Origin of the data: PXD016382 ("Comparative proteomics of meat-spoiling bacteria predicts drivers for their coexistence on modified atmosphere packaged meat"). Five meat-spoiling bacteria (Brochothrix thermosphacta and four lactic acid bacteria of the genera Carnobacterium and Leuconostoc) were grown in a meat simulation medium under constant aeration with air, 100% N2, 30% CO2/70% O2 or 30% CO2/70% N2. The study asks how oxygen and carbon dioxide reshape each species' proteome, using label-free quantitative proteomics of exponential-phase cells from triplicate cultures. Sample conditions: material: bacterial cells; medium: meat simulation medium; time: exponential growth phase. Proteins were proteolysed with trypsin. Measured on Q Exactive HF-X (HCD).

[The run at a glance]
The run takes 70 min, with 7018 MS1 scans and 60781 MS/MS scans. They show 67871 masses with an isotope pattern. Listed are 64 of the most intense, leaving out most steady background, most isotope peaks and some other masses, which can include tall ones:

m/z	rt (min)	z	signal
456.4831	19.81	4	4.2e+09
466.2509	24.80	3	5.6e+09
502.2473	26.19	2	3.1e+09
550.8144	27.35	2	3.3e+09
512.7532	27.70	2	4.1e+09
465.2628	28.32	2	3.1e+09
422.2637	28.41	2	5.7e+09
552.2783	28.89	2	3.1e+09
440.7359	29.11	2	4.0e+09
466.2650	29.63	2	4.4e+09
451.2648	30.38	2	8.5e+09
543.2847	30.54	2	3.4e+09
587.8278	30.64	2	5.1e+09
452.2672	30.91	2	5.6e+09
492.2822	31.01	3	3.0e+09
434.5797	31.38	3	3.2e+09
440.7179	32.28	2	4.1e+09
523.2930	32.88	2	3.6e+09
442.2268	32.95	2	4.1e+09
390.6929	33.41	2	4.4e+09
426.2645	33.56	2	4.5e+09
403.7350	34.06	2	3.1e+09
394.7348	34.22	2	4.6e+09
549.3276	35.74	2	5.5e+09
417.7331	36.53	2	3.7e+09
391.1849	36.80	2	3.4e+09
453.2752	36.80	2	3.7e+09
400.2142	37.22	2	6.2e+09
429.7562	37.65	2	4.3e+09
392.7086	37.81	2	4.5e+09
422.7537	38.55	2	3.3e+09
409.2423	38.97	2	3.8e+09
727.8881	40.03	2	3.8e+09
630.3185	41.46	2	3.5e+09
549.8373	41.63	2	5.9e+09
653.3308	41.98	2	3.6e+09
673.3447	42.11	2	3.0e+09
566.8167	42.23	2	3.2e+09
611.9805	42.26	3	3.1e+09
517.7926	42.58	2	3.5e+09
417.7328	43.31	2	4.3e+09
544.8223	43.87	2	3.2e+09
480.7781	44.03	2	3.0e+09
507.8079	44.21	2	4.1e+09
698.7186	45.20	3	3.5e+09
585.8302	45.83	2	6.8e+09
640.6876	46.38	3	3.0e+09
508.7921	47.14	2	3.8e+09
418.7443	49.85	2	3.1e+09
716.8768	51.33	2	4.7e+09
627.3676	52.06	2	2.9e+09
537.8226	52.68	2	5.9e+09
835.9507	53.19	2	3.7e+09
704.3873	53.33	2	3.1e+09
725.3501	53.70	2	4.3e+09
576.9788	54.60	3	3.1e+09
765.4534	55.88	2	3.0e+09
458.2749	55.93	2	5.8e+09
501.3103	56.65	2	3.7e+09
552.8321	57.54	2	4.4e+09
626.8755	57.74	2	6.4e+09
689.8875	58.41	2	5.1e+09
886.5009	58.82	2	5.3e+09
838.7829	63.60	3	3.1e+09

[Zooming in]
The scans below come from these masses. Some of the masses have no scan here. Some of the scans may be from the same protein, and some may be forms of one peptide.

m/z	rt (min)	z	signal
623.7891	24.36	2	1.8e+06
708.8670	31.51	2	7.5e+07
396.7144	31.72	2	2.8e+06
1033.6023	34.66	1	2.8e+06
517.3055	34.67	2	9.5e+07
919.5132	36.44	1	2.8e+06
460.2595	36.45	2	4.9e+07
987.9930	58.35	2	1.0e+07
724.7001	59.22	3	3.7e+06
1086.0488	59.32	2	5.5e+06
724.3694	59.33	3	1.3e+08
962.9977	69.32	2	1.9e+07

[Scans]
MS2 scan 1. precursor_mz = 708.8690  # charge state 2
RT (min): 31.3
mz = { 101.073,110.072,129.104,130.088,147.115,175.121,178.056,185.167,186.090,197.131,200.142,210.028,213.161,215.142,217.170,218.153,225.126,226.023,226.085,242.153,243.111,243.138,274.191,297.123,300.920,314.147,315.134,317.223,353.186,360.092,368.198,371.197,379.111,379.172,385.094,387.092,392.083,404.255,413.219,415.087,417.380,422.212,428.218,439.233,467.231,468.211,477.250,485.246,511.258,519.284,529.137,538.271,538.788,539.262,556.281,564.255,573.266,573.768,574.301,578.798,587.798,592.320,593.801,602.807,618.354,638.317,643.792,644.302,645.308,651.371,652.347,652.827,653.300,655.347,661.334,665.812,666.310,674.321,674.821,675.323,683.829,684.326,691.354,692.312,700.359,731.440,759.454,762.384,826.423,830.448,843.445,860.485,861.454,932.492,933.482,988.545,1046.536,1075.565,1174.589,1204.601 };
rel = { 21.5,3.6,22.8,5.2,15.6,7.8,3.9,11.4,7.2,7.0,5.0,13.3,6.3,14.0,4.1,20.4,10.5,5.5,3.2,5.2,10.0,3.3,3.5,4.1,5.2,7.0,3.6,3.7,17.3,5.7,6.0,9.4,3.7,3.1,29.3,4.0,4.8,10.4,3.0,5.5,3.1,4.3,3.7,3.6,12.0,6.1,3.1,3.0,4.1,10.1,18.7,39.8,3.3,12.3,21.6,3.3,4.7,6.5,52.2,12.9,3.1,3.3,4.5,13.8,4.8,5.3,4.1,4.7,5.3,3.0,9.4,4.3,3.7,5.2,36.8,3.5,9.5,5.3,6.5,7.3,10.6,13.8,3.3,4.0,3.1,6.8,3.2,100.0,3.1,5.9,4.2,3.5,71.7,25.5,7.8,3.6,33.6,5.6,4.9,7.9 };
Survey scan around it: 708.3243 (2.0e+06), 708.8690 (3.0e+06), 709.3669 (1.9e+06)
Peptide matches:
1. ELQNAVTSPGGSTR (confident, 99%)
Source protein: Pyrroline-5-carboxylate reductase (proC, A0AB35G121)
Interpreted peaks:
| m/z | ion |
|---|---|
| 762.384 | y8+ |
| 861.454 | y9+ |
| 574.301 | y6+ |
| 538.271 | b5-H2O+ |
| 661.334 | y7+ |
| 1046.536 | y11+ |
| 932.492 | y10+ |
| 556.281 | b5+ |
| 101.073 | immonium Q |
| 353.186 | b3-H2O+ |
| 215.142 | a2+ |
| 578.798 | y12-H2O++ |
| 467.231 | b4-H2O+ |
| 225.126 | b2-H2O+ |
| 243.111 | QN internal |
| 371.197 | b3+ |
| 175.121 | y1+ |
| 186.090 | NA internal |
| 314.147 | QNA internal |
| 468.211 | b4-NH3+ |
| 638.317 | b6-NH3+ |
| 655.347 | b6+ |
| 242.153 | LQ internal |
| 1174.589 | y12+ |
| 644.302 | y7-NH3+ |
| 843.445 | y9-H2O+ |
| 243.138 | b2+ |
| 477.250 | y5+ |
| 700.359 | precursor-NH3++ |
| 587.798 | y12++ |
| 485.246 | b4+ |
| 413.219 | QNAV internal |

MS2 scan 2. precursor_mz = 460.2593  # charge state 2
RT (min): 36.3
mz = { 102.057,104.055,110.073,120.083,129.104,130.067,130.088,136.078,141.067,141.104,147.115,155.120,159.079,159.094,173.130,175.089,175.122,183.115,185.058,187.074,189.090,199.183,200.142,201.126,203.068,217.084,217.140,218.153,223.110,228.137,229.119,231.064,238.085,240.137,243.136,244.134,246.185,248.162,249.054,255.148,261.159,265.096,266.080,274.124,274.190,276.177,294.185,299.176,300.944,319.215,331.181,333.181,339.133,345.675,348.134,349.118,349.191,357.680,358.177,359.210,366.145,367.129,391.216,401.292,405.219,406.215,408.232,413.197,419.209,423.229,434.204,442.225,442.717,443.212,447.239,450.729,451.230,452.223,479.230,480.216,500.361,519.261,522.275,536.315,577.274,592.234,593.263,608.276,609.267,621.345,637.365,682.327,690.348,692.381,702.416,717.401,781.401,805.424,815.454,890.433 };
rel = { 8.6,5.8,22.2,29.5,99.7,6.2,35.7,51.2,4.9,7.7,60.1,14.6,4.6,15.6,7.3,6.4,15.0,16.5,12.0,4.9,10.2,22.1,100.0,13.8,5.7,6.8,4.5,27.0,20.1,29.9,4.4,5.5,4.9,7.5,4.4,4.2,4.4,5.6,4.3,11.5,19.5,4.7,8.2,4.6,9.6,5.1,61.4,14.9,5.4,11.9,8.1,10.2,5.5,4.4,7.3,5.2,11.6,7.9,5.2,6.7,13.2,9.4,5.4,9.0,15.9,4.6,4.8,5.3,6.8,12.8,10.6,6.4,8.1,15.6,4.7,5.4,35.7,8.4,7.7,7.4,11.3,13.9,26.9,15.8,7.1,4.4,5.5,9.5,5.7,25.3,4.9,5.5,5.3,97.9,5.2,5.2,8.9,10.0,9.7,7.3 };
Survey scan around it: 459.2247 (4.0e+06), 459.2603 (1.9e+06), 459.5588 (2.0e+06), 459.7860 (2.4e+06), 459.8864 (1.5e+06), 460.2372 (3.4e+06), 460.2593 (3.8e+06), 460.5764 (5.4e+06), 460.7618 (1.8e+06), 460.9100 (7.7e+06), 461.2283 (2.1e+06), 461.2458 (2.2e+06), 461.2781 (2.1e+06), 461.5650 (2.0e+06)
Peptide matches:
1. NIAVYSPR (confident, 98%)
Source protein: Pyrroline-5-carboxylate reductase (proC, A0AB35G121)
Interpreted peaks:
| m/z | ion |
|---|---|
| 200.142 | a2+ |
| 692.381 | y6+ |
| 136.078 | immonium Y |
| 228.137 | b2+ |
| 522.275 | y4+ |
| 621.345 | y5+ |
| 175.122 | y1+ |
| 299.176 | b3+ |
| 255.148 | y2-NH3+ |
| 359.210 | y3+ |

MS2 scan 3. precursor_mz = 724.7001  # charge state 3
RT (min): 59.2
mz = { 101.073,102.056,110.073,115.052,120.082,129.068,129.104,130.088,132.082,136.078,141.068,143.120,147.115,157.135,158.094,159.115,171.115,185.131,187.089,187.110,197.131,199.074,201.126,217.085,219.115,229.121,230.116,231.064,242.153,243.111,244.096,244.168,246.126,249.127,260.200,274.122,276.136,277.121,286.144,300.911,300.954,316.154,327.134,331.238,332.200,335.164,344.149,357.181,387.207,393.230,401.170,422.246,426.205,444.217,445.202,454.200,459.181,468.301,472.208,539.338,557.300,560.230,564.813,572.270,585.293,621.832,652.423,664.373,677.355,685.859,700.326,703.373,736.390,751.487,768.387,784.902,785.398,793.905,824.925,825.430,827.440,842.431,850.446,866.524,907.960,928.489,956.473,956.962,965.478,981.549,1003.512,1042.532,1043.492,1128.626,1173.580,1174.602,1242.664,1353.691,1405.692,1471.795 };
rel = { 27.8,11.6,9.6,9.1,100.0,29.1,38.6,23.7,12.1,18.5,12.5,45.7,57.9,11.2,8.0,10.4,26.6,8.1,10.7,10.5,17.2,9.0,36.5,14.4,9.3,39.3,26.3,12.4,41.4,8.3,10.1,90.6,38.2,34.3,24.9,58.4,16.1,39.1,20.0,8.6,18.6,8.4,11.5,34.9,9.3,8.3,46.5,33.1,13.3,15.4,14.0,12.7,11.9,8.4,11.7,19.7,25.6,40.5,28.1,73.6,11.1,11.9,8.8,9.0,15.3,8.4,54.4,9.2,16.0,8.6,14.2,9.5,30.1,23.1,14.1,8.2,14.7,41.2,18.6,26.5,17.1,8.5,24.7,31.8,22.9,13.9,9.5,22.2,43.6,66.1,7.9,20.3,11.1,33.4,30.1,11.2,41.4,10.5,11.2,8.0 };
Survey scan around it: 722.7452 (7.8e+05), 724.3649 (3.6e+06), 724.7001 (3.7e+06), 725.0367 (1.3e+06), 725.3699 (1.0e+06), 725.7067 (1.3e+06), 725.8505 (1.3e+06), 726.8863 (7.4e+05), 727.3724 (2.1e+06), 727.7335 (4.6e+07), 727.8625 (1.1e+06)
Peptide matches:
1. AGLDDLDTQNFDDVIAHAIK at M+1 (confident, 99%)
Source protein: Pyrroline-5-carboxylate reductase (proC, A0AB35G121)
Interpreted peaks:
| m/z | ion |
|---|---|
| 120.082 | immonium F |
| 539.338 | y5+ |
| 981.549 | y9+ |
| 147.115 | y1+ |
| 652.423 | y6+ |
| 344.149 | LDD internal |
| 143.120 | GL-CO internal |
| 965.478 | y17++ |
| 242.153 | b3+ |
| 1242.664 | y11+ |
| 793.905 | y14++ |
| 468.301 | y4+ |
| 229.121 | LD internal |
| 129.104 | y1-H2O+ |
| 201.126 | LD-CO internal |
| 331.238 | y3+ |
| 1128.626 | y10+ |
| 357.181 | b4+ |
| 866.524 | y8+ |
| 736.390 | y13++ |
| 129.068 | b2+ |
| 472.208 | b5+ |
| 101.073 | a2+ |
| 171.115 | GL internal |
| 230.116 | TQ internal |
| 459.181 | DDLD internal |
| 260.200 | y2+ |
| 850.446 | y15++ |
| 130.088 | y1-NH3+ |
| 751.487 | y7+ |
| 907.960 | y16++ |
| 956.962 | y17-NH3++ |
| 286.144 | GLD internal |
| 454.200 | b5-H2O+ |
| 677.355 | y12-NH3++ |
| 393.230 | IAHA internal |
| 585.293 | b6+ |
| 785.398 | y14-NH3++ |
| 217.085 | DT internal |
| 700.326 | b7+ |
| 401.170 | GLDD internal |
| 231.064 | DD internal |
| 445.202 | DLDT internal |
| 157.135 | IA-CO internal |
| 557.300 | a6+ |
| 1353.691 | y12-NH3+ |
| 110.073 | immonium H |
| 956.473 | y17-H2O++ |
| 199.074 | DT-H2O internal |
| 564.813 | y10++ |
| 685.859 | y12++ |
| 621.832 | y11++ |
| 444.217 | a5+ |
| 243.111 | QN internal |
| 784.902 | y14-H2O++ |
| 185.131 | IA internal |

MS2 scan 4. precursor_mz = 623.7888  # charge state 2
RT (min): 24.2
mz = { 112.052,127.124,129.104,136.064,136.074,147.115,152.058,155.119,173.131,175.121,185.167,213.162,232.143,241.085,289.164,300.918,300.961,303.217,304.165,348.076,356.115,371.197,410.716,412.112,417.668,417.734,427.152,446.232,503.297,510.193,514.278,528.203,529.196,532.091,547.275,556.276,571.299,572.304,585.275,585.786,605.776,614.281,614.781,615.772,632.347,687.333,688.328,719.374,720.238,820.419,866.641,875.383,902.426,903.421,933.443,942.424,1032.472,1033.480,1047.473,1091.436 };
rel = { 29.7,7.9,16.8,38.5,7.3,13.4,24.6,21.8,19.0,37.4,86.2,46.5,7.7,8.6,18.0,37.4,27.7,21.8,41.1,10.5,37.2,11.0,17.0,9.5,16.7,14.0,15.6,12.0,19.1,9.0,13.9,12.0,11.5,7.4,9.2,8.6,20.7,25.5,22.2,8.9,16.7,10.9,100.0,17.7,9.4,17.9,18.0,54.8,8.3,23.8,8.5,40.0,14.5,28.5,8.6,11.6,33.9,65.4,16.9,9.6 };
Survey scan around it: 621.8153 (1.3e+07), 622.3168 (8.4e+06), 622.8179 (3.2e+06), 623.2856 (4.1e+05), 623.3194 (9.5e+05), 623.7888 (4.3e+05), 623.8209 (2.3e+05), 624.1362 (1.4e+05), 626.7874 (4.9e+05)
Peptide matches: no peptide assigned

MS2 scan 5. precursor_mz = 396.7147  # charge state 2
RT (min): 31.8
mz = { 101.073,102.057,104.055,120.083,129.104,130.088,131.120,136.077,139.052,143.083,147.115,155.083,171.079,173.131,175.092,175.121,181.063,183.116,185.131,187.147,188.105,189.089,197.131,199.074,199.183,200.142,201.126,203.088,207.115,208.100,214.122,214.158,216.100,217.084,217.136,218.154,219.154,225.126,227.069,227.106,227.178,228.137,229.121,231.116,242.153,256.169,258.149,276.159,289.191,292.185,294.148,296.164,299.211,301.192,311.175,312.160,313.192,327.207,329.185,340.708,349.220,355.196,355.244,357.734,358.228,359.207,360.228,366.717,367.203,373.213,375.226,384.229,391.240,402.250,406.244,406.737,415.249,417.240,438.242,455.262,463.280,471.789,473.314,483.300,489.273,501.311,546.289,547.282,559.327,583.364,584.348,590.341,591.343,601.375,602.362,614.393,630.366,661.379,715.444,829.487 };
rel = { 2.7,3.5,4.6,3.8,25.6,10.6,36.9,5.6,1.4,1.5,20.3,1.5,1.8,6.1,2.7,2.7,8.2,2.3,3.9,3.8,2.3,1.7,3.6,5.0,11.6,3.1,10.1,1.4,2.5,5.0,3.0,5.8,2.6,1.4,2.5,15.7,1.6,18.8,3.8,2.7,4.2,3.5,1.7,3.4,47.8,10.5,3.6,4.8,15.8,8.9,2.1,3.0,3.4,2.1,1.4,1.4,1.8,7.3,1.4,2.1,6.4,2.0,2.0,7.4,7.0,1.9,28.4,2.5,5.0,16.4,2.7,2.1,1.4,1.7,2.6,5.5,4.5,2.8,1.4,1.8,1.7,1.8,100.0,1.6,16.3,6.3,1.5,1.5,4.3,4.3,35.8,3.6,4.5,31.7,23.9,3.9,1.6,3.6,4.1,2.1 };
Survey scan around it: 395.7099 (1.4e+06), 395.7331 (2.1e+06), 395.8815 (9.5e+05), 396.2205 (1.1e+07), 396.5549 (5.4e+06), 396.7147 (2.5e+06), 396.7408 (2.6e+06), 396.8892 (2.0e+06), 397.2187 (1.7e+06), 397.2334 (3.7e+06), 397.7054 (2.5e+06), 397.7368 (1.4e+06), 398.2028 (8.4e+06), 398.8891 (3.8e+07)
Peptide matches:
1. MAQAMIK (doubtful, 30%)
Source protein: Pyrroline-5-carboxylate reductase (proC, A0AB35G121), if the peptide is right
Interpreted peaks:
| m/z | ion |
|---|---|
| 129.104 | y1-H2O+ |
| 147.115 | y1+ |
| 130.088 | y1-NH3+ |
| 104.055 | immonium M |
| 661.379 | y6+ |
| 590.341 | y5+ |
| 175.092 | a2+ |
| 101.073 | immonium Q |
| 391.240 | y3+ |
| 203.088 | b2+ |

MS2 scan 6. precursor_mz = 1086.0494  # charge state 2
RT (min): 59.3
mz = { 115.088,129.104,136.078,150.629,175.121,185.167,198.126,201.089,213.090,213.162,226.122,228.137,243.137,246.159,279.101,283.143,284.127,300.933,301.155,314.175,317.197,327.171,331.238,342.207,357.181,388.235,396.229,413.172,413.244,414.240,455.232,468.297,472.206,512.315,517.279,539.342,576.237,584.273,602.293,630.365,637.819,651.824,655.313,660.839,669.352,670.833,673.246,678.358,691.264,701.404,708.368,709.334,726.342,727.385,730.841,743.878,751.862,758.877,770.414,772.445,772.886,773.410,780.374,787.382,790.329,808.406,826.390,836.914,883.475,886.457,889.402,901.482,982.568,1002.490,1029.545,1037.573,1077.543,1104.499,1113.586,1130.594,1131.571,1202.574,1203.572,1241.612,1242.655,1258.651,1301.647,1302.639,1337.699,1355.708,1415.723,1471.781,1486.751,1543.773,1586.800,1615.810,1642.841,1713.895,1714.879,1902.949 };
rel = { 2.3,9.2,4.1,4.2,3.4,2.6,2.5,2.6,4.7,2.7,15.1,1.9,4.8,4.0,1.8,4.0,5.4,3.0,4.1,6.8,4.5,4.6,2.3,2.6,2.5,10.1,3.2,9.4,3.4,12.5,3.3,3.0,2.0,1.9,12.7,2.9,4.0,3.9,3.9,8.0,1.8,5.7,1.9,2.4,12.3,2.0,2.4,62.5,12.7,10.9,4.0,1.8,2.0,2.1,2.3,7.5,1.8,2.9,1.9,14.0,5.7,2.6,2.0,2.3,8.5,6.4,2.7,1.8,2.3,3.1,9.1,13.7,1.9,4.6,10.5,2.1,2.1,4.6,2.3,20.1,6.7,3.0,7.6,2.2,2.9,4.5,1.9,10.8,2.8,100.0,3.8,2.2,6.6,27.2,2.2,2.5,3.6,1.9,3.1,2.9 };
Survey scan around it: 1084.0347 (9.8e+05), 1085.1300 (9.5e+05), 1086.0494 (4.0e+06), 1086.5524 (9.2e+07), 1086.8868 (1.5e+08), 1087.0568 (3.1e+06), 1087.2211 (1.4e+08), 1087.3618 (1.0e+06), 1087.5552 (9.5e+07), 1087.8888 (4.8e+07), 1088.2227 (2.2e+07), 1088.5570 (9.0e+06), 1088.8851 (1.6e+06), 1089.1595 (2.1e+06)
Peptide matches:
1. AGLDDLDTQNFDDVIAHAIK (fairly confident, 90%)
Source protein: Pyrroline-5-carboxylate reductase (proC, A0AB35G121)
Interpreted peaks:
| m/z | ion |
|---|---|
| 129.104 | y1-H2O+ |
| 468.297 | y4+ |
| 1242.655 | y11+ |
| 539.342 | y5+ |
| 357.181 | b4+ |
| 331.238 | y3+ |
| 1471.781 | y13+ |
| 1586.800 | y14+ |
| 1077.543 | precursor-NH3++ |
| 727.385 | y13-H2O++ |
| 472.206 | b5+ |
Likely interfering peptide: GDKIPDAEYDVVIEAVGMPQTQEAAIEAAAR (3+, m/z 1086.55): y1+ 175.121, y2+ 246.159, b3+ 301.155, y3+ 317.197, y4+ 388.235, b4+ 414.240, y5+ 517.279, y6+ 630.365, y7+ 701.404, y9+ 901.482, y10+ 1029.545, b10+ 1104.499, y11+ 1130.594, b11+ 1203.572, y12+ 1258.651, b12+ 1302.639, y13+ 1355.708, b13+ 1415.723, y14+ 1486.751, y15+ 1543.773, b15+ 1615.810, y16+ 1642.841, b16+ 1714.879

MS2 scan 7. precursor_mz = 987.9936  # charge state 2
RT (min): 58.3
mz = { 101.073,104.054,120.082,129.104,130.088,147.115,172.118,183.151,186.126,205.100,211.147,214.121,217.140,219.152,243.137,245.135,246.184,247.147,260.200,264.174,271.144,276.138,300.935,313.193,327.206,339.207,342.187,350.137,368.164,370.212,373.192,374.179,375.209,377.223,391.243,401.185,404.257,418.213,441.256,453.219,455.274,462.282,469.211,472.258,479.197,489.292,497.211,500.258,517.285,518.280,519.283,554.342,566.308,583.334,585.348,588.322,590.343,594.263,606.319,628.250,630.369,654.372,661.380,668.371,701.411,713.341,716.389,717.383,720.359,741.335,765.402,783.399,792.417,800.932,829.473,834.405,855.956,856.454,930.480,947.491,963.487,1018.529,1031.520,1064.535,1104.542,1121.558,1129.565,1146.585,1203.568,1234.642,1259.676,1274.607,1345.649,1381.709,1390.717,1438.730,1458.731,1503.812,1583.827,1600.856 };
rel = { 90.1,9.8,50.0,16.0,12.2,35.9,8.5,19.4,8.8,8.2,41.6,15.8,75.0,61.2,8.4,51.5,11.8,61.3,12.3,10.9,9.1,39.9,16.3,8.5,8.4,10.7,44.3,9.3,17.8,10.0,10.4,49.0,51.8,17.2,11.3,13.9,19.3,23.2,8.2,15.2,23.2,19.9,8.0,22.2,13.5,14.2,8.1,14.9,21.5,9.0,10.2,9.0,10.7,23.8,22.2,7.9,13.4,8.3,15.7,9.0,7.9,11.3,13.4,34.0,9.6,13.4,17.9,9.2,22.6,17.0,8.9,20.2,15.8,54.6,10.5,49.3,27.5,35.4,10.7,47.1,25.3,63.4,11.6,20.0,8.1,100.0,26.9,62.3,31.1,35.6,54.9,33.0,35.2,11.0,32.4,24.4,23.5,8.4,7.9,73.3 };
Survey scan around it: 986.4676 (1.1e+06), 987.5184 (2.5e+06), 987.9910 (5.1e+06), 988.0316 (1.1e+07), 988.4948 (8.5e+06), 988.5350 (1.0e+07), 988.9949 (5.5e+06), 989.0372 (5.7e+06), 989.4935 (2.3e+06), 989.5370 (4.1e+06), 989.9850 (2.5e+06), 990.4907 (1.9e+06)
Peptide matches:
1. MIEYGFIGTGNMAQAMIK (confident, 99%)
Source protein: Pyrroline-5-carboxylate reductase (proC, A0AB35G121)
Interpreted peaks:
| m/z | ion |
|---|---|
| 1121.558 | y11+ |
| 101.073 | immonium Q |
| 217.140 | a2+ |
| 245.135 | b2+ |
| 120.082 | immonium F |
| 374.179 | b3+ |
| 147.115 | y1+ |
| 1234.642 | y12+ |
| 963.487 | y9+ |
| 1438.730 | y14+ |
| 1064.535 | y10+ |
| 462.282 | y4+ |
| 368.164 | YGF internal |
| 741.335 | b6+ |
| 129.104 | y1-H2O+ |
| 792.417 | y7+ |
| 661.380 | y6+ |
| 590.343 | y5+ |
| 713.341 | a6+ |
| 260.200 | y2+ |
| 130.088 | y1-NH3+ |
| 391.243 | y3+ |
| 1381.709 | y13+ |
| 104.054 | immonium M |
| 350.137 | EYG internal |
| 271.144 | AQA internal |
| 594.263 | b5+ |
| 497.211 | EYGF internal |
| 1104.542 | y11-NH3+ |
Likely interfering peptide: VFQPLMLQALNNSDSAVK (2+, m/z 988.03): y2+ 246.184, b2+ 247.147, b3+ 375.209, y4+ 404.257, b4+ 472.258, y5+ 519.283, b5+ 585.348, y6+ 606.319, b6+ 716.389, y7+ 720.359, b7+ 829.473, y8+ 834.405, y9+ 947.491, y10+ 1018.529, y11+ 1146.585, y12+ 1259.676, y13+ 1390.717, y15+ 1600.856

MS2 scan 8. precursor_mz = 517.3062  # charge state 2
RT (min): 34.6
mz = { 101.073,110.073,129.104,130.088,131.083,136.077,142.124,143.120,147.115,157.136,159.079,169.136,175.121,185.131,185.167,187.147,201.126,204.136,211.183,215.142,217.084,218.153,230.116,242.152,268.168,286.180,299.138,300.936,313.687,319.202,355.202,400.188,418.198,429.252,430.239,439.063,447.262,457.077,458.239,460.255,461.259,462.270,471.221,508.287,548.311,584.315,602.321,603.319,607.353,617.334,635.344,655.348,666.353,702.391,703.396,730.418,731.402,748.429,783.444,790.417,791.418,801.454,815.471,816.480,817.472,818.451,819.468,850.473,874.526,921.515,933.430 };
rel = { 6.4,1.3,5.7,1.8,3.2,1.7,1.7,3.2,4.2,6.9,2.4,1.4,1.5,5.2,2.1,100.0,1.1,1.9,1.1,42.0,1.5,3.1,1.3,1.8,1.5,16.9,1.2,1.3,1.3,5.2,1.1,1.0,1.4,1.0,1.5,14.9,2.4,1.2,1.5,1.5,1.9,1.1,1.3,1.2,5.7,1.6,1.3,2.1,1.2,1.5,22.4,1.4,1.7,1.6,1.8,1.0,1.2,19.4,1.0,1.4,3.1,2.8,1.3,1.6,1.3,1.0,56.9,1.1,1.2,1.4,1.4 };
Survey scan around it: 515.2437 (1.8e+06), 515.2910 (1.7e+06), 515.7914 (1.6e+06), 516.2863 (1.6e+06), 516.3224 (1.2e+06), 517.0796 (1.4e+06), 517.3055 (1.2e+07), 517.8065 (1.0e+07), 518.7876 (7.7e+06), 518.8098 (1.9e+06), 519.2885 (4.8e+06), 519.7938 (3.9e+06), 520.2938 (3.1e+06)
Peptide matches:
1. TLALSTQTAK (confident, 99%)
Source protein: Pyrroline-5-carboxylate reductase (proC, A0AB35G121)
Interpreted peaks:
| m/z | ion |
|---|---|
| 187.147 | a2+ |
| 819.468 | y8+ |
| 215.142 | b2+ |
| 635.344 | y6+ |
| 748.429 | y7+ |
| 286.180 | b3+ |
| 157.136 | LA-CO internal |
| 101.073 | immonium Q |
| 548.311 | y5+ |
| 129.104 | y1-H2O+ |
| 319.202 | y3+ |
| 185.131 | LA internal |
| 147.115 | y1+ |
| 218.153 | y2+ |
| 801.454 | y8-H2O+ |
| 447.262 | y4+ |
| 130.088 | y1-NH3+ |
| 268.168 | b3-H2O+ |
| 617.334 | y6-H2O+ |
| 430.239 | y4-NH3+ |
| 418.198 | STQT internal |
| 230.116 | TQ internal |
| 731.402 | y7-NH3+ |
| 201.126 | y2-NH3+ |
| 730.418 | y7-H2O+ |
| 429.252 | y4-H2O+ |

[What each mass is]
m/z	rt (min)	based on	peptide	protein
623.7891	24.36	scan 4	unknown	-
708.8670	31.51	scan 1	ELQNAVTSPGGSTR	proC
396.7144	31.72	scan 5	MAQAMIK (only a guess)	proC, if the peptide is right
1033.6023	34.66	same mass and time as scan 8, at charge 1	TLALSTQTAK	proC
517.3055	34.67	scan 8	TLALSTQTAK	proC
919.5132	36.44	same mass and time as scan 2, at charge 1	NIAVYSPR	proC
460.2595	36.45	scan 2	NIAVYSPR	proC
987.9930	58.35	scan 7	MIEYGFIGTGNMAQAMIK	proC
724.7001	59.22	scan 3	AGLDDLDTQNFDDVIAHAIK at M+1	proC
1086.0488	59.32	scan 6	AGLDDLDTQNFDDVIAHAIK	proC
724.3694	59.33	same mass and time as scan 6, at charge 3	AGLDDLDTQNFDDVIAHAIK	proC
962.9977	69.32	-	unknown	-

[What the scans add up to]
- Scans 1, 2, 3, 6, 7 and 8: 5 peptides of Pyrroline-5-carboxylate reductase (proC, A0AB35G121). These scans cover residues 1-18, 29-36 and 204-247 of its 255 residues. Scan 5 may belong here too.